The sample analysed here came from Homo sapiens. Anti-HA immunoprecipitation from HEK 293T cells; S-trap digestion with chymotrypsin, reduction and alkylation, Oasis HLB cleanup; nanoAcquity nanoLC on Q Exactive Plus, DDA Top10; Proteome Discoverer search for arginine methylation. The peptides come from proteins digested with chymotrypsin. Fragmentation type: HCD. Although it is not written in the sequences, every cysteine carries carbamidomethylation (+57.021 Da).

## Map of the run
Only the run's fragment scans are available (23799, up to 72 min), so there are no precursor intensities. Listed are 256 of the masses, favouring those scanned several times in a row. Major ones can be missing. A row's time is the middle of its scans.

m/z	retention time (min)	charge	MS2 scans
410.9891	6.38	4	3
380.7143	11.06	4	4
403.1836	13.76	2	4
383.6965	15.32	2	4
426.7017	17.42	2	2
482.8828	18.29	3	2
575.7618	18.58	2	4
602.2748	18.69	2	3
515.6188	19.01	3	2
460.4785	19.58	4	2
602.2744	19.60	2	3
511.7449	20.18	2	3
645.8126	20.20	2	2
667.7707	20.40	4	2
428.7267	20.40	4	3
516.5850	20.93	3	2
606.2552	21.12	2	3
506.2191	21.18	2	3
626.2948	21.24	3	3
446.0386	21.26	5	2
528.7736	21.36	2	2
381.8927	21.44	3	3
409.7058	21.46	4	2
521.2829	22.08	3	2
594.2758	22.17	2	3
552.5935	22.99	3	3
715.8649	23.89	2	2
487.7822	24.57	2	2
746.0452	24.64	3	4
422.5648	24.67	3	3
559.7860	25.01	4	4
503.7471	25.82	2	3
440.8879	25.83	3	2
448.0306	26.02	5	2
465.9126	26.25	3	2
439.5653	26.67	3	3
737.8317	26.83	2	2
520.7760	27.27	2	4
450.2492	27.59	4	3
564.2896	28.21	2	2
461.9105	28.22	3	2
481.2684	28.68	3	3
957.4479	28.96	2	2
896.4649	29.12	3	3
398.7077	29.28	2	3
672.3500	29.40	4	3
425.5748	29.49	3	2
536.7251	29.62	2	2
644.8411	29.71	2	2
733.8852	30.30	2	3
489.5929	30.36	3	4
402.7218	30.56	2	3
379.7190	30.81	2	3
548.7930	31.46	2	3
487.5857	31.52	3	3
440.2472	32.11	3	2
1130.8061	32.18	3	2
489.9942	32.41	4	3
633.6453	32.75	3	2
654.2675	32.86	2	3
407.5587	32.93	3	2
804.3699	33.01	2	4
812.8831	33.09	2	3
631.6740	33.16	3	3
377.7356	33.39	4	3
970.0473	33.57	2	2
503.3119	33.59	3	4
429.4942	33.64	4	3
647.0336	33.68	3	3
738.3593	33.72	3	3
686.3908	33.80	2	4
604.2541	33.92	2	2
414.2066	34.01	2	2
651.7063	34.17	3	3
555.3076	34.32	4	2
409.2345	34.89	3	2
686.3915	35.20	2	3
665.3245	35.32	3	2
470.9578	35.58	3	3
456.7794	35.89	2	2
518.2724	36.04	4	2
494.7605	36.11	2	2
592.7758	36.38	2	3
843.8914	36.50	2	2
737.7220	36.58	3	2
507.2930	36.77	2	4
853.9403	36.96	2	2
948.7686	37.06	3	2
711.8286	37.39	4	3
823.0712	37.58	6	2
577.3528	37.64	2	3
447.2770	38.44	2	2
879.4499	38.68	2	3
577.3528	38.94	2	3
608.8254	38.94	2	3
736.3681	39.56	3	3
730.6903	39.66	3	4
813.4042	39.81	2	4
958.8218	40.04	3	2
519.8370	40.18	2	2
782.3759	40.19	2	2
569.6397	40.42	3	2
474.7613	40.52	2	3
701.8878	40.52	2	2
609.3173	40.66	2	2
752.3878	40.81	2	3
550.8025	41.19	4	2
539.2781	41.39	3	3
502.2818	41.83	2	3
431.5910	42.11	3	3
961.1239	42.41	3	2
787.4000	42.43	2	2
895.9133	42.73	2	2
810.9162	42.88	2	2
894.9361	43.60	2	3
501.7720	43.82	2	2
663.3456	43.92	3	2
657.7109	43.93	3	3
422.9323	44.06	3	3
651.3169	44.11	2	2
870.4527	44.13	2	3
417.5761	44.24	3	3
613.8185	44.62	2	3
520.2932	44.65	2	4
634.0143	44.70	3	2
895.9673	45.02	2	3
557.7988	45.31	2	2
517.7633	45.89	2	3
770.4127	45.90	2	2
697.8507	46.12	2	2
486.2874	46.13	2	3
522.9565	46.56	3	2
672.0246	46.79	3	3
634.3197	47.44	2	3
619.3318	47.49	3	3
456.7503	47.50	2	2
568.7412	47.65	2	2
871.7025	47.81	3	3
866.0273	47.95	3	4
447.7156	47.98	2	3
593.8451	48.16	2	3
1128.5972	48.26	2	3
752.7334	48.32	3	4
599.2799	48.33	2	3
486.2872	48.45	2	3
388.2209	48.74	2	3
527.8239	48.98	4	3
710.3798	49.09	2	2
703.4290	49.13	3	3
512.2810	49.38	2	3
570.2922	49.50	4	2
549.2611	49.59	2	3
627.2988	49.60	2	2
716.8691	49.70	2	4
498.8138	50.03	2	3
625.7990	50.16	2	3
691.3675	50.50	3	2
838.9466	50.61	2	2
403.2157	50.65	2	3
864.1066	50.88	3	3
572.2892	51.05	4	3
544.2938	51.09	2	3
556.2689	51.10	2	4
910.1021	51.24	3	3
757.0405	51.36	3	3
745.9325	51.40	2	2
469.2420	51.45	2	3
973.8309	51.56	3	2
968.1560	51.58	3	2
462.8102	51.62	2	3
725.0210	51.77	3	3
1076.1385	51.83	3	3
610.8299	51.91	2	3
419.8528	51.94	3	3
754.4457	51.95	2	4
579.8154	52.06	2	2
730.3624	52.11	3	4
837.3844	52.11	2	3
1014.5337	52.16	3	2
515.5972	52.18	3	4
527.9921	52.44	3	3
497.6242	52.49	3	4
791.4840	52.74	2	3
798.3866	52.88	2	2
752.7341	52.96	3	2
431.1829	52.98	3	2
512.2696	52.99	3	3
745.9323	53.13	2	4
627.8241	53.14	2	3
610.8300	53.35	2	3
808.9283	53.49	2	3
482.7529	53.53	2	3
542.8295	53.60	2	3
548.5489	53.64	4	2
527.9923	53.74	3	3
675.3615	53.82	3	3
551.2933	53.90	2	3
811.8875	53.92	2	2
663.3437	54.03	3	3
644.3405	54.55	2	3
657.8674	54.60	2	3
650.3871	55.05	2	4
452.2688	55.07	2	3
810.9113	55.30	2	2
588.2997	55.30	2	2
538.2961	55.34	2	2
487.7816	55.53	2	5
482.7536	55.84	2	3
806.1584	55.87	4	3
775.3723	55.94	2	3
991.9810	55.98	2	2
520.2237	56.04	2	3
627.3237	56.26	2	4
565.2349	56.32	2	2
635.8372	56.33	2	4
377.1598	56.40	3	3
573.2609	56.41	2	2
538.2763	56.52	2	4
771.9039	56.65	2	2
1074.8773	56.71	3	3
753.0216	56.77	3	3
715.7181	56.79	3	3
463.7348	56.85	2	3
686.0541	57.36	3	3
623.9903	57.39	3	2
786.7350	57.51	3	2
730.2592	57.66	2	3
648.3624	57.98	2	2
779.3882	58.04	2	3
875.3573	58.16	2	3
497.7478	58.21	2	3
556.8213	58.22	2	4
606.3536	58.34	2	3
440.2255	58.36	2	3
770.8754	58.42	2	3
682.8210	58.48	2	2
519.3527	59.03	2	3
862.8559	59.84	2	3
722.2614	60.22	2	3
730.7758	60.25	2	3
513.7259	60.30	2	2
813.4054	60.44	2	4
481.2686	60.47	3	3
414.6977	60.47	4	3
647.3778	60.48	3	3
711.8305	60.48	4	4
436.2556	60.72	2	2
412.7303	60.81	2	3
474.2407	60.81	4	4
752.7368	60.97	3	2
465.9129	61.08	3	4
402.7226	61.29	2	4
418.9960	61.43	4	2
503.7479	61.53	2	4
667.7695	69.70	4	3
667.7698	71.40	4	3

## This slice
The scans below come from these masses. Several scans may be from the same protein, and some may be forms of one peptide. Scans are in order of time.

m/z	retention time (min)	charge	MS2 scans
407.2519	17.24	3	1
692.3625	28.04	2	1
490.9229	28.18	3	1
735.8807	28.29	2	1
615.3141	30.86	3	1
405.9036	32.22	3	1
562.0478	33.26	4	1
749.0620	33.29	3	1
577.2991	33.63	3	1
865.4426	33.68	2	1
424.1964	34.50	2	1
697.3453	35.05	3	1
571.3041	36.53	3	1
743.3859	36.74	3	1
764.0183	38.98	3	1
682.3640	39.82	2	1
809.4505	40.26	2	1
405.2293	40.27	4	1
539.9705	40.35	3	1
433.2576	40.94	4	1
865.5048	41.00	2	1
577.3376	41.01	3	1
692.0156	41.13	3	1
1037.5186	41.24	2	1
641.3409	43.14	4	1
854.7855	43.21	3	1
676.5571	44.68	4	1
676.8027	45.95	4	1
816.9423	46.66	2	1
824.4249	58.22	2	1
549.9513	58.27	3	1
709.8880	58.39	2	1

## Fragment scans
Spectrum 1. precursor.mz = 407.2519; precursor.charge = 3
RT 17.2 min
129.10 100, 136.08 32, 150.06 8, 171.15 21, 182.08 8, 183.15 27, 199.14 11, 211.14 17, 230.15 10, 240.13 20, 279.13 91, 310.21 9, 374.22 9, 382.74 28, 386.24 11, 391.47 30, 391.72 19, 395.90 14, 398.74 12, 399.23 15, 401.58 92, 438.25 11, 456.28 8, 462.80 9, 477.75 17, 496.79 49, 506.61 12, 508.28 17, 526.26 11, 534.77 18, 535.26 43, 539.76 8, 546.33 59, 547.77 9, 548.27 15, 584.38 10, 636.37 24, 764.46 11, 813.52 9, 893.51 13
Rank 1: KVVEKKTKPY
Conf.: 0.99
Not ruled out: n/a
Source protein: Endoplasmic reticulum chaperone BiP (HSPA5, P11021)
Fragment ions: 401.58 is precursor-NH3+++; 279.13 is y2; 546.33 is y9++; 496.79 is y8++; 136.08 is Imm-Y; 382.74 is y6++; 636.37 is y5; 171.15 is internal VV-CO; 211.14 is b2-NH3; 508.28 is y4; 893.51 is y7; 398.74 is b7-NH3++; 386.24 is internal EKK; 764.46 is y6; 438.25 is y7-H2O++; 199.14 is internal VV; 584.38 is b5; 230.15 is internal KT; 374.22 is y6-NH3++; 462.80 is b8-NH3++; 310.21 is b3-NH3; 813.52 is b7; 456.28 is b4; 182.08 is y1

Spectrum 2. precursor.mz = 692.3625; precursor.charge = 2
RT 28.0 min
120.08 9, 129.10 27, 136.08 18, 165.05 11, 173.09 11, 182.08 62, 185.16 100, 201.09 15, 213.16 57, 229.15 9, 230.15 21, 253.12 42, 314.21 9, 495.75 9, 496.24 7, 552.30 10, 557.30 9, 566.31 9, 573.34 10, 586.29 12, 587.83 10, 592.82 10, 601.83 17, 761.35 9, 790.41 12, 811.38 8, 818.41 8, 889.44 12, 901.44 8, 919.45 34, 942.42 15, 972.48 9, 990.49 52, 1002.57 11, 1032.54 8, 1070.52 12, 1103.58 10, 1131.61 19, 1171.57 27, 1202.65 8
Rank 1: VLTKMKETAEAY
Conf.: 0.99
Not ruled out: n/a
Source protein: Endoplasmic reticulum chaperone BiP (HSPA5, P11021)
Fragment ions: 185.16 is a2; 182.08 is y1; 213.16 is b2; 253.12 is y2; 1171.57 is y10; 230.15 is internal TK; 1131.61 is b10; 136.08 is Imm-Y; 601.83 is b11++; 201.09 is internal AE; 942.42 is y8; 586.29 is y10++; 1070.52 is y9; 173.09 is internal TA; 1002.57 is b9; 592.82 is b11-H2O++; 573.34 is b5; 557.30 is b10-H2O++; 314.21 is b3; 566.31 is b10++; 811.38 is y7; 1202.65 is b11

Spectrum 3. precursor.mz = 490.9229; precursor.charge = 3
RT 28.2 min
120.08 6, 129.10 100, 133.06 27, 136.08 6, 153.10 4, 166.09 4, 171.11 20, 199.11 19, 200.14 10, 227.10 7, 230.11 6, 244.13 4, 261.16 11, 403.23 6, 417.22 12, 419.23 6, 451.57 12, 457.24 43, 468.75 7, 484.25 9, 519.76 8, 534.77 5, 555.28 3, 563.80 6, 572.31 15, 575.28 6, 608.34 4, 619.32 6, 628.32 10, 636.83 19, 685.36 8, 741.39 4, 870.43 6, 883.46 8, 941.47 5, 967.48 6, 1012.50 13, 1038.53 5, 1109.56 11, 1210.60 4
Rank 1: TPEGERLIGDAAKN
Conf.: 0.99
Not ruled out: n/a
Source protein: Endoplasmic reticulum chaperone BiP (HSPA5, P11021)
Fragment ions: 457.24 is y13+++; 133.06 is y1; 171.11 is a2; 636.83 is y12++; 199.11 is b2; 572.31 is y11++; 261.16 is y2; 628.32 is y12-NH3++; 685.36 is y13++; 468.75 is b9-NH3++; 563.80 is y11-NH3++; 403.23 is y4; 575.28 is y6; 534.77 is b10++; 244.13 is y2-NH3; 1210.60 is b12

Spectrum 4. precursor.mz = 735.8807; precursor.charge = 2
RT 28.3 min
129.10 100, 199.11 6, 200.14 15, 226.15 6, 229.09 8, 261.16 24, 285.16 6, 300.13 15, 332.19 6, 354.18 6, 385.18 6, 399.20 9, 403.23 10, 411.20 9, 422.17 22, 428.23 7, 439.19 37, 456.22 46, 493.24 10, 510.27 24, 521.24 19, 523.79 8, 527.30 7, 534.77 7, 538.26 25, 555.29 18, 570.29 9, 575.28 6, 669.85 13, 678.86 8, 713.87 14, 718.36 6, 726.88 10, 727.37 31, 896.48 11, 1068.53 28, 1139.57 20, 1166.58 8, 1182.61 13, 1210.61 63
The same neutral mass as scan 3, at another charge and at about the same time. Shared peaks include scan 3's b2, b10++, b12, y2, y4 and y6.
Rank 1: TPEGERLIGDAAKN
Conf.: 0.90
Not ruled out: n/a
Source protein: Endoplasmic reticulum chaperone BiP (HSPA5, P11021)
Fragment ions: 1210.61 is b12; 727.37 is precursor-NH3++; 1068.53 is b10; 261.16 is y2; 1139.57 is b11; 669.85 is b13++; 1182.61 is a12; 896.48 is b8; 403.23 is y4; 726.88 is precursor-H2O++; 570.29 is b11++; 534.77 is b10++; 575.28 is y6; 332.19 is y3; 199.11 is b2

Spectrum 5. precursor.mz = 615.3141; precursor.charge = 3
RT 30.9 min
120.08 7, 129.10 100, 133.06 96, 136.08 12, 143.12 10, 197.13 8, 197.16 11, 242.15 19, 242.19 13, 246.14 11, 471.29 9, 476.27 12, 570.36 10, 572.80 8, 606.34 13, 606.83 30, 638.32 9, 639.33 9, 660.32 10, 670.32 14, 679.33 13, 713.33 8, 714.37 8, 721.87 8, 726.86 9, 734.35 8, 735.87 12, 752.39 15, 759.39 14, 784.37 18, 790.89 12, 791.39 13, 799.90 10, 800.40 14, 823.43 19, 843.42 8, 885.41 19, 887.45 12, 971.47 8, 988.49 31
Rank 1: NDAQRQATKDAGTIAGLN
Conf.: 0.90
Not ruled out: n/a
Source protein: Endoplasmic reticulum chaperone BiP (HSPA5, P11021)
Fragment ions: 133.06 is y1; 885.41 is b8; 242.15 is internal IAG; 784.37 is b7; 800.40 is b16++ iso1; 670.32 is b13-H2O++; 791.39 is b16-H2O++ iso1; 679.33 is b13++; 790.89 is b16-H2O++; 735.87 is b14++; 246.14 is y2; 799.90 is b16++; 726.86 is b14-H2O++; 713.33 is b6

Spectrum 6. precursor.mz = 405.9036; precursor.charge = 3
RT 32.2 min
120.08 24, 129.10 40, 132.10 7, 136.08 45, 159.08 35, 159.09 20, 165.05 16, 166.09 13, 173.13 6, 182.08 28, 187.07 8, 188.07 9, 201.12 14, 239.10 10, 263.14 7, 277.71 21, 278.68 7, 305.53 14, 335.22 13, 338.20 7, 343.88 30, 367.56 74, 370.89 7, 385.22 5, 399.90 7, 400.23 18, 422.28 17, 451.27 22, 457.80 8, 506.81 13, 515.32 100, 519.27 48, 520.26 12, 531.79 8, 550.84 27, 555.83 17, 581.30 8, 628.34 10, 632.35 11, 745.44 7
Rank 1: DAKRLIGRTW
Conf.: 0.99
Not ruled out: n/a
Source protein: Endoplasmic reticulum chaperone BiP (HSPA5, P11021)
Fragment ions: 515.32 is y8++; 367.56 is y9+++; 519.27 is y4; 159.08 is a2; 550.84 is y9++; 451.27 is y7++; 159.09 is Imm-W; 400.23 is precursor-NH3+++; 506.81 is y8-NH3++; 632.35 is y5; 187.07 is b2; 745.44 is y6; 399.90 is precursor-H2O+++

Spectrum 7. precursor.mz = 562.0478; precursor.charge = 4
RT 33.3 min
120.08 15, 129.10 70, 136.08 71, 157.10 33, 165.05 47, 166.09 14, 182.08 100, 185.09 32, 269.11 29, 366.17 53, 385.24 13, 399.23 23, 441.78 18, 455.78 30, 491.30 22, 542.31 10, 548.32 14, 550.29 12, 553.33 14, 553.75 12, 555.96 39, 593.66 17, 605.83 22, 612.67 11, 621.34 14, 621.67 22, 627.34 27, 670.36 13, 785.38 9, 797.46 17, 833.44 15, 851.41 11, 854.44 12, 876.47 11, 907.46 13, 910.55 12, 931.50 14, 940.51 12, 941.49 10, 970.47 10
Rank 1: KNGRVEIIANDQGNRITPSY
Conf.: 0.99
Not ruled out: n/a
Source protein: Endoplasmic reticulum chaperone BiP (HSPA5, P11021)
Fragment ions: 182.08 is y1; 136.08 is Imm-Y; 366.17 is y3; 555.96 is b15+++; 157.10 is internal PS-CO; 185.09 is internal PS; 455.78 is b8++; 269.11 is y2; 627.34 is b17+++; 399.23 is b7++; 605.83 is b11++; 491.30 is b9++; 797.46 is b7; 593.66 is b16+++; 833.44 is b15++; 931.50 is b17-H2O++; 548.32 is b10++; 907.46 is y8; 910.55 is b8; 940.51 is b17++

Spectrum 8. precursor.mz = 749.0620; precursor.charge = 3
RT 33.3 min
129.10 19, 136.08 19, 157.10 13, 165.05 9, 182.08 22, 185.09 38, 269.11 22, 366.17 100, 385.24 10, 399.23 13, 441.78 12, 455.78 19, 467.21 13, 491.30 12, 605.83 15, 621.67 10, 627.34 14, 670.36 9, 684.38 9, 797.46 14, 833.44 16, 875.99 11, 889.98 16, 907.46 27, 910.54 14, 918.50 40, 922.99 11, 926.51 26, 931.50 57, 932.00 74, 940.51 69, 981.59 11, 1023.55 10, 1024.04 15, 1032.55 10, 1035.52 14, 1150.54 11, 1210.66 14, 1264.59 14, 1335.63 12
Same neutral mass as scan 7, in a different charge state and at about the same time. Shared peaks include that scan's b9++, b11++, b15++, b17++, y1, y2, y3 and y8.
Rank 1: KNGRVEIIANDQGNRITPSY
Conf.: 0.99
Not ruled out: n/a
Source protein: Endoplasmic reticulum chaperone BiP (HSPA5, P11021)
Fragment ions: 366.17 is y3; 932.00 is b17-NH3++; 940.51 is b17++; 931.50 is b17-H2O++; 185.09 is internal PS; 907.46 is y8; 269.11 is y2; 182.08 is y1; 455.78 is b8++; 136.08 is Imm-Y; 833.44 is b15++; 889.98 is b16++; 1024.04 is b19-NH3++; 605.83 is b11++; 797.46 is b7; 1035.52 is y9; 1210.66 is b11; 1264.59 is y11; 467.21 is y4; 157.10 is internal PS-CO; 399.23 is b7++; 491.30 is b9++; 1335.63 is y12; 1150.54 is y10; 981.59 is b9; 1032.55 is b19++; 1023.55 is b19-H2O++; 684.38 is b6

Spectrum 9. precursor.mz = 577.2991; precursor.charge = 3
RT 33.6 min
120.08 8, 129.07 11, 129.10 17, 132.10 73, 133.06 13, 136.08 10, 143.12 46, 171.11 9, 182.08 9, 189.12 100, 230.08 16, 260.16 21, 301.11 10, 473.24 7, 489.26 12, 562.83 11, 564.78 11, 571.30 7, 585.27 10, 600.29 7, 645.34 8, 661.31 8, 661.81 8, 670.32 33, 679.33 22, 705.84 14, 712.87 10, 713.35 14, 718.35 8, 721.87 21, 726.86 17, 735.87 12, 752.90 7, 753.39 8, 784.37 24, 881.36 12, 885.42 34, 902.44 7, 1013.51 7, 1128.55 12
Against scan 5, the neutral mass is about 114.05 Da lighter. Recurring here: that scan's b7, b8, b13++ and b14++. Shifted by that mass: that scan's y2 to 132.10 (y1 here).
Rank 1: NDAQRQATKDAGTIAGL
Conf.: 0.99
Not ruled out: n/a
Source protein: Endoplasmic reticulum chaperone BiP (HSPA5, P11021)
Fragment ions: 189.12 is y2; 132.10 is y1; 885.42 is b8; 670.32 is b13-H2O++; 784.37 is b7; 679.33 is b13++; 260.16 is y3; 726.86 is b14-H2O++; 230.08 is b2; 1128.55 is b10; 735.87 is b14++; 564.78 is b10++; 129.07 is internal AG; 301.11 is b3; 585.27 is b5; 171.11 is y2-H2O; 600.29 is b11++; 571.30 is precursor-H2O+++; 1013.51 is b9

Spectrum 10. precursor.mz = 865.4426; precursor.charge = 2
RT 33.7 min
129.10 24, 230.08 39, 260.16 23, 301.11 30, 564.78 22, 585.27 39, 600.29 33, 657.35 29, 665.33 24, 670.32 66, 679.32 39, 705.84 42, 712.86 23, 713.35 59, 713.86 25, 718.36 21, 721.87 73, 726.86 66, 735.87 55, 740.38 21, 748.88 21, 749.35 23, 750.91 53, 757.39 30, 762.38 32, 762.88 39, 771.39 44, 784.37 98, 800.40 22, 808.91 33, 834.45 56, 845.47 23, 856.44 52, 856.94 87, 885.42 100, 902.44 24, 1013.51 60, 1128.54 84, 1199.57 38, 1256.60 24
The same neutral mass as scan 9, at another charge and at about the same time. Recurring here: that scan's b8, b9, b10, b10++, b11++, b13++, b14++ and y3.
Rank 1: NDAQRQATKDAGTIAGL
Conf.: 0.99
Not ruled out: n/a
Source protein: Endoplasmic reticulum chaperone BiP (HSPA5, P11021)
Fragment ions: 885.42 is b8; 784.37 is b7; 856.94 is precursor-NH3++; 1128.54 is b10; 670.32 is b13-H2O++; 726.86 is b14-H2O++; 1013.51 is b9; 735.87 is b14++; 750.91 is y15++; 856.44 is precursor-H2O++; 771.39 is b15++; 679.32 is b13++; 230.08 is b2; 585.27 is b5; 762.88 is b15-NH3++; 1199.57 is b11; 600.29 is b11++; 762.38 is b15-H2O++; 301.11 is b3; 1256.60 is b12; 845.47 is y9; 260.16 is y3; 564.78 is b10++

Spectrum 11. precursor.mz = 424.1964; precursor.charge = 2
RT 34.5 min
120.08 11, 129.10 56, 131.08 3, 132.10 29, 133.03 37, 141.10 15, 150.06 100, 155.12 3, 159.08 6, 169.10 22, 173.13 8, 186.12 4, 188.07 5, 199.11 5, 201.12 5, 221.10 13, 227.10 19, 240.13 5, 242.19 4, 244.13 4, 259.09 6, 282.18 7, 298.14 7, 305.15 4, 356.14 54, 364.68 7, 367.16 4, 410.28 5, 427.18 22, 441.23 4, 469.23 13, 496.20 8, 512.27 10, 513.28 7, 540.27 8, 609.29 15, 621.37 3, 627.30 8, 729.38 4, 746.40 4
Rank 1: APEEISAM
Conf.: 0.99
Not ruled out: n/a
Source protein: Endoplasmic reticulum chaperone BiP (HSPA5, P11021)
Fragment ions: 150.06 is y1; 356.14 is internal PEE; 427.18 is b4; 169.10 is b2; 141.10 is a2; 609.29 is b6-H2O; 469.23 is internal PEEI; 221.10 is y2; 512.27 is a5; 540.27 is b5; 627.30 is b6; 298.14 is b3

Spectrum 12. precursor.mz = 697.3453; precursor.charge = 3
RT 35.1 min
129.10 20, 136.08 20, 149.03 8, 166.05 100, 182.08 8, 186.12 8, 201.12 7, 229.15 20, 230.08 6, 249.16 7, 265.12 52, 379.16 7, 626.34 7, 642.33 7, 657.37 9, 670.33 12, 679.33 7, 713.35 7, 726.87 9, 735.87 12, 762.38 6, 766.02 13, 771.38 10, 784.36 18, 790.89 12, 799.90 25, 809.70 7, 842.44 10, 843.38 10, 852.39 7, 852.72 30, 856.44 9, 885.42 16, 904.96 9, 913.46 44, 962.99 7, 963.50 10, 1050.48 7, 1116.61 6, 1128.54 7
Against scan 5, the neutral mass is about 246.09 Da heavier. The peaks in common include scan 5's b7, b8, b13++, b14++ and b16++. Moved by the same mass: scan 5's y1 to 379.16 (y3 here).
Rank 1: NDAQRQATKDAGTIAGLNVM(+15.99)
Conf.: 0.99
Not ruled out: n/a
Source protein: Endoplasmic reticulum chaperone BiP (HSPA5, P11021)
Fragment ions: 166.05 is y1; 265.12 is y2; 913.46 is b18++; 799.90 is b16++; 784.36 is b7; 885.42 is b8; 790.89 is b16-H2O++; 735.87 is b14++; 963.50 is b19++ iso1; 771.38 is b15++; 726.87 is b14-H2O++; 856.44 is b17++; 379.16 is y3; 1128.54 is b10; 201.12 is y2-CH4SO; 962.99 is b19++; 679.33 is b13++; 230.08 is b2; 762.38 is b15-H2O++

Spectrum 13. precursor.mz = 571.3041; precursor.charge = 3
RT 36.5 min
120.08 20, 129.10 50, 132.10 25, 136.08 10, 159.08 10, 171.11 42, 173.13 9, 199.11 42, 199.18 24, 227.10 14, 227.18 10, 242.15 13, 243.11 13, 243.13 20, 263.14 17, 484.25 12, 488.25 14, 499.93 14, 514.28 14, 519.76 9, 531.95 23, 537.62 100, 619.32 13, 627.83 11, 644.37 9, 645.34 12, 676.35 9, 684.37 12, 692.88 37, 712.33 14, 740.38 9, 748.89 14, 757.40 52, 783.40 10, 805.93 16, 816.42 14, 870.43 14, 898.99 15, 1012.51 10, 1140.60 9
Compared with scan 3, this peptide measures about 241.14 Da heavier. Recurring here: scan 3's b2. Shifted by that mass, divided by the ion's charge: scan 3's y4 to 644.37 (y6 here), y6 to 816.42 (y8 here), y11++ to 692.88 (y13++ here), y12++ to 757.40 (y14++ here), y13++ to 805.93 (y15++ here).
Rank 1: TPEGERLIGDAAKNQL
Conf.: 0.90
Not ruled out: n/a
Source protein: Endoplasmic reticulum chaperone BiP (HSPA5, P11021)
Fragment ions: 537.62 is y15+++; 757.40 is y14++; 199.11 is b2; 171.11 is a2; 692.88 is y13++; 132.10 is y1; 243.13 is y2-NH3; 805.93 is y15++; 816.42 is y8; 748.89 is y14-NH3++; 242.15 is y2-H2O; 684.37 is y13-NH3++; 783.40 is b7; 644.37 is y6

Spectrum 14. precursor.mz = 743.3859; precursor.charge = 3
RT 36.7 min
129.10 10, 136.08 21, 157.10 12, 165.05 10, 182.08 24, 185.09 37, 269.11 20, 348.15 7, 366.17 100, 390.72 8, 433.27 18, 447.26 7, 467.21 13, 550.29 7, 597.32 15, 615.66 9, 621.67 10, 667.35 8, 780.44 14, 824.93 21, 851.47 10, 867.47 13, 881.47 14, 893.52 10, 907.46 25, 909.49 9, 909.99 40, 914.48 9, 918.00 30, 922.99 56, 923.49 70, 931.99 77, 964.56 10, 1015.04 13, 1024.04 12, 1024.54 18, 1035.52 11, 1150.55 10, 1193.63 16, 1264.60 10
Relative to scan 7, this peptide measures about 17.03 Da lighter. Shared peaks include scan 7's y1, y2, y3 and y8. Moved by the same mass, divided by the ion's charge: scan 7's b7 to 780.44, b7++ to 390.72, b8 to 893.52, b8++ to 447.26, b11++ to 597.32.
Rank 1: KN(-17.03)GRVEIIANDQGNRITPSY
Conf.: 0.70
Not ruled out: something unlisted, probability 0.30
Source protein: Endoplasmic reticulum chaperone BiP (HSPA5, P11021), if the peptide is right
Fragment ions: 366.17 is y3; 931.99 is b17++; 923.49 is b17-NH3++; 922.99 is b17-H2O++; 185.09 is internal PS; 907.46 is y8; 182.08 is y1; 136.08 is Imm-Y; 824.93 is b15++; 269.11 is y2; 1024.54 is b19++ iso1; 1193.63 is b11; 597.32 is b11++; 881.47 is b16++; 780.44 is b7; 467.21 is y4; 1015.04 is b19-H2O++; 157.10 is internal PS-CO; 1024.04 is b19++; 1035.52 is y9; 893.52 is b8; 964.56 is b9; 1264.60 is y11; 1150.55 is y10; 667.35 is b6; 390.72 is b7++; 447.26 is b8++; 348.15 is y3-H2O

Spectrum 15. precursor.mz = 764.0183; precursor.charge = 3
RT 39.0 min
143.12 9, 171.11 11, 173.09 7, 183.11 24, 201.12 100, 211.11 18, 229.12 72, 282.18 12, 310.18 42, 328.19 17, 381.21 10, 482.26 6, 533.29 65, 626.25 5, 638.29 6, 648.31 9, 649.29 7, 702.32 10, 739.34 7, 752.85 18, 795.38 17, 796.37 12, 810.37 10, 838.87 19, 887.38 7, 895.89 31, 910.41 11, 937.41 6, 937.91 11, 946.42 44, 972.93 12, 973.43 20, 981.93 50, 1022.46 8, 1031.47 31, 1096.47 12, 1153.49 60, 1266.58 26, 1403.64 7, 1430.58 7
Rank 1: EVVATNGDTHLGGEDFDQRVM
Conf.: 0.99
Not ruled out: n/a
Source protein: Endoplasmic reticulum chaperone BiP (HSPA5, P11021)
Fragment ions: 201.12 is a2; 229.12 is b2; 533.29 is y4; 1153.49 is y10; 981.93 is y18++; 946.42 is y17++; 310.18 is b3-H2O; 1031.47 is y19++; 895.89 is y16++; 1266.58 is y11; 973.43 is y18-NH3++; 838.87 is y15++; 752.85 is y13++; 211.11 is b2-H2O; 328.19 is b3; 795.38 is y6; 1096.47 is y9; 972.93 is y18-H2O++; 910.41 is y7; 937.91 is y17-NH3++; 171.11 is internal VA; 702.32 is y12++; 381.21 is b4-H2O; 648.31 is y5; 143.12 is internal VA-CO; 1022.46 is y19-H2O++; 1403.64 is y12; 887.38 is y16-NH3++; 739.34 is b15-H2O++; 173.09 is internal AT; 937.41 is y17-H2O++; 482.26 is b5-H2O

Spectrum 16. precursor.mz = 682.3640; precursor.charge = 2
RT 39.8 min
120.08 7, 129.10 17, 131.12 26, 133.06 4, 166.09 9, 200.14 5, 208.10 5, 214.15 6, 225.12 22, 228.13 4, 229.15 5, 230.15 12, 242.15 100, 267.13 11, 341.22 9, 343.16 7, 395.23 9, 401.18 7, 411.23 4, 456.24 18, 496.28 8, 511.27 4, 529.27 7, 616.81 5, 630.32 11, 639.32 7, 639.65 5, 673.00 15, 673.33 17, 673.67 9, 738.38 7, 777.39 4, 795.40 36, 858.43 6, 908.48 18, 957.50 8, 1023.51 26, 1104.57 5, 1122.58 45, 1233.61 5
Rank 1: IQVDIGGGQTKTF
Conf.: 0.99
Not ruled out: n/a
Source protein: Endoplasmic reticulum chaperone BiP (HSPA5, P11021)
Fragment ions: 242.15 is b2; 1122.58 is y11; 795.40 is y8; 1023.51 is y10; 225.12 is b2-NH3; 908.48 is y9; 456.24 is b4; 230.15 is internal TK; 267.13 is y2; 166.09 is y1; 395.23 is y3; 341.22 is b3; 496.28 is y4; 120.08 is Imm-F; 343.16 is internal QVD; 738.38 is y7; 214.15 is a2; 1104.57 is y11-H2O; 200.14 is internal QV-CO; 1233.61 is y12-NH3; 616.81 is y12-H2O++; 777.39 is y8-H2O; 228.13 is internal QV

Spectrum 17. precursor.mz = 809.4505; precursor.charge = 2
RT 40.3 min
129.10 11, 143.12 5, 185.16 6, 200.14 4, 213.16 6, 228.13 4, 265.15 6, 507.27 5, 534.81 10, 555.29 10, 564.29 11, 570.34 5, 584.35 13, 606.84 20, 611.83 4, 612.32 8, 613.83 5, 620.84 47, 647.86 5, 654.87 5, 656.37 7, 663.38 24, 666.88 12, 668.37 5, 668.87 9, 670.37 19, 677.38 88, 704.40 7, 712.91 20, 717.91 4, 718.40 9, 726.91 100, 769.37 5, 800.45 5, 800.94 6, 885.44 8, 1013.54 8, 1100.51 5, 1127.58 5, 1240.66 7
Rank 1: GLDKREGEKNILVF
Conf.: 0.99
Not ruled out: n/a
Source protein: Endoplasmic reticulum chaperone BiP (HSPA5, P11021)
Fragment ions: 726.91 is b13++; 677.38 is b12++; 620.84 is b11++; 666.88 is y11++; 564.29 is b10++; 555.29 is b10-H2O++; 668.87 is b12-NH3++; 718.40 is b13-NH3++; 612.32 is b11-NH3++; 1013.54 is b9; 885.44 is b8; 1240.66 is b11; 213.16 is internal LV; 800.94 is precursor-NH3++; 265.15 is y2; 800.45 is precursor-H2O++; 1127.58 is b10; 507.27 is b9++; 668.37 is b12-H2O++; 717.91 is b13-H2O++; 228.13 is internal NI; 611.83 is b11-H2O++

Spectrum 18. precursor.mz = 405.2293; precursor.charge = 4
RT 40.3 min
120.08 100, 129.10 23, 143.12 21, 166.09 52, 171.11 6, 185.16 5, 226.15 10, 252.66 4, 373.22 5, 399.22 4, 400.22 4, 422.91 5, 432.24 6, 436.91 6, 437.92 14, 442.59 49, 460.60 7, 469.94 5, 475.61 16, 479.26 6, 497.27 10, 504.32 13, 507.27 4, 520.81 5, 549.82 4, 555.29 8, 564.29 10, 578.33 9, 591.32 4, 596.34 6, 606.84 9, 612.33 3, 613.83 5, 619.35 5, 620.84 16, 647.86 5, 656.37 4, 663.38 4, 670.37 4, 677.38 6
The same neutral mass as scan 17, at another charge and at about the same time. The peaks in common include that scan's b9++, b10++, b11++ and b12++.
Rank 1: GLDKREGEKNILVF
Conf.: 0.90
Not ruled out: n/a
Source protein: Endoplasmic reticulum chaperone BiP (HSPA5, P11021)
Fragment ions: 120.08 is Imm-F; 166.09 is y1; 143.12 is a2; 620.84 is b11++; 564.29 is b10++; 555.29 is b10-H2O++; 171.11 is b2; 677.38 is b12++; 507.27 is b9++; 612.33 is b11-NH3++

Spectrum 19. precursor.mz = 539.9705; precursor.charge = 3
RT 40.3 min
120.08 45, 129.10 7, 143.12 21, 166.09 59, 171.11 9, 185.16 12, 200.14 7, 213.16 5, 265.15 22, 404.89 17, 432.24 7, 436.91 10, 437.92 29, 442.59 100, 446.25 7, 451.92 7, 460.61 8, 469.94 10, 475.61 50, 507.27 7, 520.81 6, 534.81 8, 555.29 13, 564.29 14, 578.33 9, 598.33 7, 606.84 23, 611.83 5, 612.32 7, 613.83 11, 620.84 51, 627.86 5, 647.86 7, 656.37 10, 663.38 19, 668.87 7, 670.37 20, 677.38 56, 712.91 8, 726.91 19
The same neutral mass as scan 18, at another charge and at about the same time. Shared peaks include that scan's b2, b9++, b10++, b11++, b12++ and y1.
Rank 1: GLDKREGEKNILVF
Conf.: 0.90
Not ruled out: n/a
Source protein: Endoplasmic reticulum chaperone BiP (HSPA5, P11021)
Fragment ions: 166.09 is y1; 677.38 is b12++; 620.84 is b11++; 120.08 is Imm-F; 265.15 is y2; 143.12 is a2; 726.91 is b13++; 564.29 is b10++; 555.29 is b10-H2O++; 185.16 is internal LV-CO; 171.11 is b2; 668.87 is b12-NH3++; 612.32 is b11-NH3++; 507.27 is b9++; 611.83 is b11-H2O++; 213.16 is internal LV

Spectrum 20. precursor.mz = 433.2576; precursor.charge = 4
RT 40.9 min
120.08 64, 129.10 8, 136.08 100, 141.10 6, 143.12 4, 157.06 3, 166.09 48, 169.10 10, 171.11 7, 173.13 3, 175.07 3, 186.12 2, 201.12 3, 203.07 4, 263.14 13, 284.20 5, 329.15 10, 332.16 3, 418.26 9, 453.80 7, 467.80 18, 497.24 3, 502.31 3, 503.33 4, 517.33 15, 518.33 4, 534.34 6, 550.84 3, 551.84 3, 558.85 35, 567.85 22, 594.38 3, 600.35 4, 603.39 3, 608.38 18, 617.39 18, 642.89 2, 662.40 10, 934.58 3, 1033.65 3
Rank 1: LGKKVTHAVVTVPAYF
Conf.: 0.90
Not ruled out: n/a
Source protein: Endoplasmic reticulum chaperone BiP (HSPA5, P11021)
Fragment ions: 136.08 is Imm-Y; 120.08 is Imm-F; 166.09 is y1; 558.85 is b11-H2O++; 567.85 is b11++; 467.80 is b9++; 617.39 is b12++; 608.38 is b12-H2O++; 517.33 is b10++; 329.15 is y2; 169.10 is internal PA; 418.26 is b8++; 171.11 is b2; 141.10 is b3-H2O++; 143.12 is a2; 173.13 is internal VT-CO; 497.24 is y4; 332.16 is internal PAY; 934.58 is b9; 201.12 is internal VT; 1033.65 is b10; 186.12 is internal GK

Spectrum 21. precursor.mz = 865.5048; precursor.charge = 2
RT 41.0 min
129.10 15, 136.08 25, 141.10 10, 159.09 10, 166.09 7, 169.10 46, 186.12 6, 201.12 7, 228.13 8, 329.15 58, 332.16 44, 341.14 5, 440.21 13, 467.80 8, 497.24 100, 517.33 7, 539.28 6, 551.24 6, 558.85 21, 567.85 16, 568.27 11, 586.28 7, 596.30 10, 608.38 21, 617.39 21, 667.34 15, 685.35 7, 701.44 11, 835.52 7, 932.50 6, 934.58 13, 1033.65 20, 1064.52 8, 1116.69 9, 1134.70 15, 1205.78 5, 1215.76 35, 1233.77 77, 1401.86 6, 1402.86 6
Same neutral mass as scan 20, in a different charge state and at about the same time. Shared peaks include that scan's b9++, b10, b10++, b11++, b12++, y1, y2 and y4.
Rank 1: LGKKVTHAVVTVPAYF
Conf.: 0.90
Not ruled out: n/a
Source protein: Endoplasmic reticulum chaperone BiP (HSPA5, P11021)
Fragment ions: 497.24 is y4; 1233.77 is b12; 329.15 is y2; 169.10 is internal PA; 332.16 is internal PAY; 1215.76 is b12-H2O; 136.08 is Imm-Y; 558.85 is b11-H2O++; 608.38 is b12-H2O++; 617.39 is b12++; 1033.65 is b10; 567.85 is b11++; 1134.70 is b11; 934.58 is b9; 701.44 is b14++; 596.30 is y5; 141.10 is internal PA-CO; 1116.69 is b11-H2O; 467.80 is b9++; 517.33 is b10++; 835.52 is b8; 201.12 is internal VT; 166.09 is y1; 1402.86 is b14 iso1; 1401.86 is b14; 186.12 is internal GK; 1205.78 is a12

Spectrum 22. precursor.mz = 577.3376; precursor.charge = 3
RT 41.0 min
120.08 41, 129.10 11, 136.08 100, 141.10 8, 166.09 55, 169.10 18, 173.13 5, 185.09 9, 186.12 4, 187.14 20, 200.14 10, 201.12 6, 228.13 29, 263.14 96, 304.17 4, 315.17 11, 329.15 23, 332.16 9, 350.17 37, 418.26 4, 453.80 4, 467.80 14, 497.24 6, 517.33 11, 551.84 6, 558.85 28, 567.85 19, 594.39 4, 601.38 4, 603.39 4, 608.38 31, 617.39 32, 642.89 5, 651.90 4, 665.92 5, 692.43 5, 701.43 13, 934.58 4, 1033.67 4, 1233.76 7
The same neutral mass as scan 21, at another charge and at about the same time. The peaks in common include that scan's b10++, b11++, b12, b12++, b14++, y1, y2 and y4.
Rank 1: LGKKVTHAVVTVPAYF
Conf.: 0.99
Not ruled out: n/a
Source protein: Endoplasmic reticulum chaperone BiP (HSPA5, P11021)
Fragment ions: 136.08 is Imm-Y; 166.09 is y1; 120.08 is Imm-F; 617.39 is b12++; 608.38 is b12-H2O++; 558.85 is b11-H2O++; 329.15 is y2; 567.85 is b11++; 169.10 is internal PA; 467.80 is b9++; 701.43 is b14++; 517.33 is b10++; 332.16 is internal PAY; 141.10 is b3-H2O++; 1233.76 is b12; 497.24 is y4; 201.12 is internal VT; 692.43 is b14-H2O++; 665.92 is b13++; 173.13 is internal VT-CO; 934.58 is b9; 186.12 is internal GK; 418.26 is b8++

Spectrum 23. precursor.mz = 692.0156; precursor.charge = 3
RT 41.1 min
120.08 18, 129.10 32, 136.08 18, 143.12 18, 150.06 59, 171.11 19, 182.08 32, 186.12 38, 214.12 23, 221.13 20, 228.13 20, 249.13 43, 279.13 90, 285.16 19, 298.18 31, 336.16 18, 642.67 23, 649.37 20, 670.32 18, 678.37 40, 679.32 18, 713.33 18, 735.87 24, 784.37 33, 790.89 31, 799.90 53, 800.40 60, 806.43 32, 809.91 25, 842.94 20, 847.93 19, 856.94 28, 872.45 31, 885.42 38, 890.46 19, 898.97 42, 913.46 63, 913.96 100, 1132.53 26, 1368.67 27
Relative to scan 12, this peptide measures about 15.99 Da lighter. The peaks in common include scan 12's b7, b8, b13++, b14++, b16++ and b18++. Shifted by that mass: scan 12's y1 to 150.06, y2 to 249.13.
Rank 1: NDAQRQATKDAGTIAGLNVM
Conf.: 0.90
Not ruled out: n/a
Source protein: Endoplasmic reticulum chaperone BiP (HSPA5, P11021)
Fragment ions: 913.96 is b18++ iso1; 913.46 is b18++; 800.40 is b16++ iso1; 150.06 is y1; 799.90 is b16++; 249.13 is y2; 885.42 is b8; 784.37 is b7; 790.89 is b16-H2O++; 735.87 is b14++; 847.93 is b17-NH3++; 285.16 is internal GLN; 670.32 is b13-H2O++; 713.33 is b6; 679.32 is b13++

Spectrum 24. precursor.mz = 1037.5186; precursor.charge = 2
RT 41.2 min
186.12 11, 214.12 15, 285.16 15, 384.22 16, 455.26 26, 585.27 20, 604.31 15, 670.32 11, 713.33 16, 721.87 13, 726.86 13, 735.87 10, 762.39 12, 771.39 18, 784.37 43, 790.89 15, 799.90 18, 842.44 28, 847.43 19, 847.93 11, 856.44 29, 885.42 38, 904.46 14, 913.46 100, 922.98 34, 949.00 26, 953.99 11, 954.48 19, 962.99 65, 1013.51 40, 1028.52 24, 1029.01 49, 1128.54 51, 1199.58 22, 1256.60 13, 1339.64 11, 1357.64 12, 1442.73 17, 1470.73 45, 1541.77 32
Same neutral mass as scan 23, in a different charge state and at about the same time. Recurring here: scan 23's b6, b7, b8, b14++, b16++ and b18++.
Rank 1: NDAQRQATKDAGTIAGLNVM
Conf.: 0.99
Not ruled out: n/a
Source protein: Endoplasmic reticulum chaperone BiP (HSPA5, P11021)
Fragment ions: 913.46 is b18++; 962.99 is b19++; 1128.54 is b10; 1029.01 is precursor-NH3++; 1470.73 is b14; 784.37 is b7; 1013.51 is b9; 885.42 is b8; 922.98 is y18++; 1541.77 is b15; 856.44 is b17++; 1028.52 is precursor-H2O++; 1199.58 is b11; 585.27 is b5; 954.48 is b19-NH3++; 847.43 is b17-H2O++; 799.90 is b16++; 771.39 is b15++; 1442.73 is a14; 713.33 is b6; 384.22 is internal GLNV; 214.12 is internal NV; 604.31 is y6; 790.89 is b16-H2O++; 285.16 is internal GLN; 904.46 is b18-H2O++; 1256.60 is b12; 726.86 is b14-H2O++; 762.39 is b15-H2O++; 1357.64 is b13; 1339.64 is b13-H2O; 186.12 is internal NV-CO; 847.93 is b17-NH3++; 670.32 is b13-H2O++; 953.99 is b19-H2O++; 735.87 is b14++

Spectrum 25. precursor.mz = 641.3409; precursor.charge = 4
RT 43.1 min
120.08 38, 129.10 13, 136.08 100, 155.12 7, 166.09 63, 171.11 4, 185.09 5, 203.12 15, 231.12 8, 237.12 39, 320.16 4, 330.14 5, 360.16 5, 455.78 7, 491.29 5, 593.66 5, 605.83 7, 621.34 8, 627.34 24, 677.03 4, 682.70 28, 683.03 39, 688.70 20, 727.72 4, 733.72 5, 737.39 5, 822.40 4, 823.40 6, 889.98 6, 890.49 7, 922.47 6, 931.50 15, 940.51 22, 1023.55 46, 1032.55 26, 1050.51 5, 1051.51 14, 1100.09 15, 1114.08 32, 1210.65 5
Against scan 8, this peptide measures about 317.17 Da heavier. Shared peaks include that scan's b8++, b9++, b11, b11++, b16++, b17++ and b19++.
Rank 1: KNGRVEIIANDQGNRITPSYVAF
Conf.: 0.90
Not ruled out: n/a
Source protein: Endoplasmic reticulum chaperone BiP (HSPA5, P11021)
Fragment ions: 136.08 is Imm-Y; 166.09 is y1; 1023.55 is b19-H2O++; 237.12 is y2; 120.08 is Imm-F; 1114.08 is b20++; 1032.55 is b19++; 627.34 is b17+++; 940.51 is b17++; 688.70 is b19+++; 931.50 is b17-H2O++; 890.49 is b16++ iso1; 455.78 is b8++; 605.83 is b11++; 889.98 is b16++; 185.09 is internal PS; 491.29 is b9++; 593.66 is b16+++; 1210.65 is b11; 171.11 is internal VA

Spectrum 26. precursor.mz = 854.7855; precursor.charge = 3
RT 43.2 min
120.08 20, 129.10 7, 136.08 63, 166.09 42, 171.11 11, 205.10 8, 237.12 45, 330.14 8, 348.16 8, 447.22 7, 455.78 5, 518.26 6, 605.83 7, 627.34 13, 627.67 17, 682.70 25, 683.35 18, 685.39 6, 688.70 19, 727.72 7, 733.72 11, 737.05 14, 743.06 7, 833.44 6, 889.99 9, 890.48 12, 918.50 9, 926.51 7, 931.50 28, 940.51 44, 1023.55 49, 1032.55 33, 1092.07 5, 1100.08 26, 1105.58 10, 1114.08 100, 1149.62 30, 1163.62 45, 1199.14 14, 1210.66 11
The same neutral mass as scan 25, in a different charge state and at about the same time. Shared peaks include scan 25's b11, b11++, b16++, b17++, b19++, b20++, y1 and y2.
Rank 1: KNGRVEIIANDQGNRITPSYVAF
Conf.: 0.90
Not ruled out: n/a
Source protein: Endoplasmic reticulum chaperone BiP (HSPA5, P11021)
Fragment ions: 1114.08 is b20++; 136.08 is Imm-Y; 1023.55 is b19-H2O++; 237.12 is y2; 1163.62 is b21++; 940.51 is b17++; 166.09 is y1; 1032.55 is b19++; 931.50 is b17-H2O++; 120.08 is Imm-F; 1199.14 is b22++; 890.48 is b16++ iso1; 171.11 is internal VA; 1210.66 is b11; 1105.58 is b20-NH3++; 889.99 is b16++; 348.16 is internal PSY; 330.14 is internal PSY-H2O; 605.83 is b11++; 447.22 is internal PSYV; 833.44 is b15++; 518.26 is internal PSYVA; 455.78 is b8++

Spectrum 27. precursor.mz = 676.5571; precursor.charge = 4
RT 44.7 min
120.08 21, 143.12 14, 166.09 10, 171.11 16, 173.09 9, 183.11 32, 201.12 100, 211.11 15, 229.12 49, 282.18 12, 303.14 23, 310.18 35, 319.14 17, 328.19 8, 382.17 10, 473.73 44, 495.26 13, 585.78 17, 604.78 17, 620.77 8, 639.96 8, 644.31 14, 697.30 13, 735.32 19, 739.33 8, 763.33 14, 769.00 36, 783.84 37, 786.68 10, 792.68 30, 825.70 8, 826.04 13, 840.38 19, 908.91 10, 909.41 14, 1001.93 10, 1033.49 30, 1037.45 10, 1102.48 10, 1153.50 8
Relative to scan 15, this peptide measures about 413.17 Da heavier. Recurring here: scan 15's b2 and b3. Shifted by that mass, divided by the ion's charge: that scan's y12++ to 908.91 (y15++ here), y16++ to 1102.48 (y19++ here).
Rank 1: EVVATNGDTHLGGEDFDQRVMEHF
Conf.: 0.99
Not ruled out: n/a
Source protein: Endoplasmic reticulum chaperone BiP (HSPA5, P11021)
Fragment ions: 201.12 is a2; 229.12 is b2; 473.73 is y7++; 783.84 is y13++; 769.00 is y20+++; 310.18 is b3-H2O; 792.68 is y21+++; 303.14 is y2; 120.08 is Imm-F; 840.38 is y14++; 735.32 is y19+++; 604.78 is y9++; 171.11 is internal VA; 211.11 is b2-H2O; 909.41 is y15++ iso1; 143.12 is internal VA-CO; 826.04 is y22+++ iso1; 697.30 is y18+++; 166.09 is y1; 1102.48 is y19++; 908.91 is y15++; 173.09 is internal AT; 639.96 is y16+++; 739.33 is b15-H2O++; 328.19 is b3; 825.70 is y22+++

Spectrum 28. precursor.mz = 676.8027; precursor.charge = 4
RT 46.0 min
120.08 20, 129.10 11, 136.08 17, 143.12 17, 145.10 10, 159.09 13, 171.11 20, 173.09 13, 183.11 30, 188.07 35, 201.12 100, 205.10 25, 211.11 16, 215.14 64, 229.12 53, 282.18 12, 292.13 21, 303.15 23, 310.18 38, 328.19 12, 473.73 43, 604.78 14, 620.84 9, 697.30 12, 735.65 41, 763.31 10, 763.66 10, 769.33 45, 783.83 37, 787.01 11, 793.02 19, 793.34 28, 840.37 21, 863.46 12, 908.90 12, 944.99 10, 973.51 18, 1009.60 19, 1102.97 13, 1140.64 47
Compared with scan 27, this peptide measures about 0.98 Da heavier. Shared peaks include scan 27's b3, y2, y7++, y9++, y13++, y14++, y15++ and y18+++. Moved by the same mass, divided by the ion's charge: scan 27's y19++ to 1102.97, y19+++ to 735.65, y20+++ to 769.33, y21+++ to 793.02.
Rank 1: EVVATN(+0.98)GDTHLGGEDFDQRVMEHF
Conf.: 0.85
Not ruled out: something unlisted, probability 0.15
Source protein: Endoplasmic reticulum chaperone BiP (HSPA5, P11021)
Fragment ions: 201.12 is a2; 229.12 is b2; 769.33 is y20+++; 473.73 is y7++; 735.65 is y19+++; 310.18 is b3-H2O; 783.83 is y13++; 303.15 is y2; 840.37 is y14++; 171.11 is internal VA; 120.08 is Imm-F; 793.02 is y21+++; 143.12 is internal VA-CO; 211.11 is b2-H2O; 604.78 is y9++; 173.09 is internal AT; 1102.97 is y19++; 697.30 is y18+++; 328.19 is b3; 908.90 is y15++; 145.10 is internal AT-CO

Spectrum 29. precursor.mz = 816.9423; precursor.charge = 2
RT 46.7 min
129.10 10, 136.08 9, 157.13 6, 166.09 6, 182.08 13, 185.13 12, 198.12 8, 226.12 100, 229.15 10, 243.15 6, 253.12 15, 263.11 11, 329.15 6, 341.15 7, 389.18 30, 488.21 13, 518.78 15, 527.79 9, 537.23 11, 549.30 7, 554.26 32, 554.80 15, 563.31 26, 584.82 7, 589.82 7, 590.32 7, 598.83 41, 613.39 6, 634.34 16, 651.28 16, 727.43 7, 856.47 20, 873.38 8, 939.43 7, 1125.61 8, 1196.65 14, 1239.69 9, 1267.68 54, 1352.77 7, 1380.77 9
Rank 1: VMRIINEPTAAAIAY
Conf.: 0.99
Not ruled out: n/a
Source protein: Endoplasmic reticulum chaperone BiP (HSPA5, P11021)
Fragment ions: 1267.68 is b12; 598.83 is b11++; 563.31 is b10++; 856.47 is b7; 634.34 is b12++; 253.12 is y2; 518.78 is b9-H2O++; 1196.65 is b11; 182.08 is y1; 185.13 is internal AI; 1239.69 is a12; 527.79 is b9++; 136.08 is Imm-Y; 1380.77 is b13; 1125.61 is b10; 341.15 is internal NEP; 1352.77 is a13; 590.32 is b11-NH3++; 589.82 is b11-H2O++; 727.43 is b6; 157.13 is internal AI-CO; 613.39 is b5

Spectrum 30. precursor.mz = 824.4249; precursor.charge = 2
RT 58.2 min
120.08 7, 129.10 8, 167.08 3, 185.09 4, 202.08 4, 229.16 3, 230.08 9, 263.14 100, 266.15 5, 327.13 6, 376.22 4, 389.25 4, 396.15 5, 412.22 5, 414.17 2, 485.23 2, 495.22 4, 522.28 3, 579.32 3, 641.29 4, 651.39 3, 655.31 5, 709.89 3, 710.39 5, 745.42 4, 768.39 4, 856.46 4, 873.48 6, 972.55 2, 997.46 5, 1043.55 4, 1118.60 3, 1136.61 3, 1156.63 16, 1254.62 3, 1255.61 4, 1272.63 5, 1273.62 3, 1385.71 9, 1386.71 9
Rank 1: NDPSVQQDIKFLPF
Conf.: 0.99
Not ruled out: n/a
Source protein: Endoplasmic reticulum chaperone BiP (HSPA5, P11021)
Fragment ions: 263.14 is y2; 1386.71 is b12 iso1; 230.08 is b2; 1385.71 is b12; 120.08 is Imm-F; 327.13 is b3; 655.31 is internal PSVQQD; 396.15 is b4-H2O; 1272.63 is b11; 412.22 is internal PSVQ; 710.39 is y12++ iso1; 997.46 is b9; 376.22 is y3; 202.08 is a2; 185.09 is internal PS; 495.22 is b5-H2O; 641.29 is b6; 389.25 is internal IKF; 1255.61 is b11-NH3; 167.08 is internal PS-H2O; 651.39 is y5; 1118.60 is y9-NH3; 1254.62 is b11-H2O; 709.89 is y12++; 414.17 is b4

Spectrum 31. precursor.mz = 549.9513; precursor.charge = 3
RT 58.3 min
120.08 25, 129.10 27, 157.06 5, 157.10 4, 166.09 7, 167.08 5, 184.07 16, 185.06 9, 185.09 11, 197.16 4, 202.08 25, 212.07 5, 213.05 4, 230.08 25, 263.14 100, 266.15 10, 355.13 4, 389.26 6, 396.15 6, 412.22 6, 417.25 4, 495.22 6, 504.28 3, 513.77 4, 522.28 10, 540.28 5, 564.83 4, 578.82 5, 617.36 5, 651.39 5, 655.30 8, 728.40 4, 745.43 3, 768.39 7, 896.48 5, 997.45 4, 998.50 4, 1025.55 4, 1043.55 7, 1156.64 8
Same neutral mass as scan 30, at another charge and at about the same time. The peaks in common include scan 30's b2, b9, y2 and y5.
Rank 1: NDPSVQQDIKFLPF
Conf.: 0.90
Not ruled out: n/a
Source protein: Endoplasmic reticulum chaperone BiP (HSPA5, P11021)
Fragment ions: 263.14 is y2; 202.08 is a2; 230.08 is b2; 120.08 is Imm-F; 185.09 is internal PS; 655.30 is internal PSVQQD; 166.09 is y1; 412.22 is internal PSVQ; 389.26 is internal IKF; 495.22 is b5-H2O; 396.15 is b4-H2O; 167.08 is internal PS-H2O; 651.39 is y5; 212.07 is b2-H2O; 540.28 is internal PSVQQ; 213.05 is b2-NH3; 157.10 is internal PS-CO; 997.45 is b9; 504.28 is y8++

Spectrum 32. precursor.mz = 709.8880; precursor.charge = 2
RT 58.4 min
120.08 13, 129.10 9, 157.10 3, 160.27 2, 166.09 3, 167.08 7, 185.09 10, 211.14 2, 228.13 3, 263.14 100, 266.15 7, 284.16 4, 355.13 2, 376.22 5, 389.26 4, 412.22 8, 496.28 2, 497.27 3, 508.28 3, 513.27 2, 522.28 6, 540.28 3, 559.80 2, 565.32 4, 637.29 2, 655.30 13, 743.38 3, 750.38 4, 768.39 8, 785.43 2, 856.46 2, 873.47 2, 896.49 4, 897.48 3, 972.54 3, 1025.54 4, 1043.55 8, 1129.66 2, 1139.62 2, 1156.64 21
Compared with scan 31, the neutral mass is about 229.07 Da lighter. Recurring here: scan 31's y1 and y2. Shifted by that mass: that scan's b9 to 768.39 (b7 here).
Rank 1: PSVQQDIKFLPF
Conf.: 0.99
Not ruled out: n/a
Source protein: Endoplasmic reticulum chaperone BiP (HSPA5, P11021)
Fragment ions: 263.14 is y2; 1156.64 is b10; 655.30 is b6; 120.08 is Imm-F; 185.09 is b2; 1043.55 is b9; 412.22 is b4; 768.39 is b7; 266.15 is b3-H2O; 167.08 is b2-H2O; 522.28 is b9++; 376.22 is y3; 389.26 is internal IKF; 1025.54 is b9-H2O; 896.49 is b8; 750.38 is b7-H2O; 284.16 is b3; 157.10 is a2; 166.09 is y1; 540.28 is b5; 228.13 is internal VQ; 513.27 is b9-H2O++; 1139.62 is b10-NH3; 211.14 is internal LP

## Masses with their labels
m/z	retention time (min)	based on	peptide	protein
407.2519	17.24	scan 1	KVVEKKTKPY	HSPA5
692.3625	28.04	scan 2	VLTKMKETAEAY	HSPA5
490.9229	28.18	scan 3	TPEGERLIGDAAKN	HSPA5
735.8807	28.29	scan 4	TPEGERLIGDAAKN	HSPA5
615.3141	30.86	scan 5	NDAQRQATKDAGTIAGLN	HSPA5
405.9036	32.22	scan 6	DAKRLIGRTW	HSPA5
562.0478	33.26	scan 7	KNGRVEIIANDQGNRITPSY	HSPA5
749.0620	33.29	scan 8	KNGRVEIIANDQGNRITPSY	HSPA5
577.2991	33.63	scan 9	NDAQRQATKDAGTIAGL	HSPA5
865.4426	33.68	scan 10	NDAQRQATKDAGTIAGL	HSPA5
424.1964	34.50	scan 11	APEEISAM	HSPA5
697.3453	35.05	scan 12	NDAQRQATKDAGTIAGLNVM(+15.99)	HSPA5
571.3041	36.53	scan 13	TPEGERLIGDAAKNQL	HSPA5
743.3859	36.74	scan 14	KN(-17.03)GRVEIIANDQGNRITPSY (uncertain)	HSPA5, if the peptide is right
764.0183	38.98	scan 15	EVVATNGDTHLGGEDFDQRVM	HSPA5
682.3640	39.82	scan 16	IQVDIGGGQTKTF	HSPA5
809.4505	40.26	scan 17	GLDKREGEKNILVF	HSPA5
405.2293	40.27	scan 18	GLDKREGEKNILVF	HSPA5
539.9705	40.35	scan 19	GLDKREGEKNILVF	HSPA5
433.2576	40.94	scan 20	LGKKVTHAVVTVPAYF	HSPA5
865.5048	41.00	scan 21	LGKKVTHAVVTVPAYF	HSPA5
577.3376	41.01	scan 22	LGKKVTHAVVTVPAYF	HSPA5
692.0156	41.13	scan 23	NDAQRQATKDAGTIAGLNVM	HSPA5
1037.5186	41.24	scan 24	NDAQRQATKDAGTIAGLNVM	HSPA5
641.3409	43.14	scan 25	KNGRVEIIANDQGNRITPSYVAF	HSPA5
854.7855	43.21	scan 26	KNGRVEIIANDQGNRITPSYVAF	HSPA5
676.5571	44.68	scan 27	EVVATNGDTHLGGEDFDQRVMEHF	HSPA5
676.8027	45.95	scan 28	EVVATN(+0.98)GDTHLGGEDFDQRVMEHF	HSPA5
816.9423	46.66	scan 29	VMRIINEPTAAAIAY	HSPA5
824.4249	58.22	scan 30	NDPSVQQDIKFLPF	HSPA5
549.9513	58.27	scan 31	NDPSVQQDIKFLPF	HSPA5
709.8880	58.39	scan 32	PSVQQDIKFLPF	HSPA5

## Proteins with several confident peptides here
- Scans 1, 2, 3, 4, 5, 6, 7, 8, 9, 10, 11, 12, 13, 15, 16, 17, 18, 19, 20, 21, 22, 23, 24, 25, 26, 27, 28, 29, 30, 31 and 32: 19 peptides of Endoplasmic reticulum chaperone BiP (HSPA5, P11021). These scans cover residues 46-84, 94-223 and 243-266 of its 654 residues. Scan 14 may belong here too.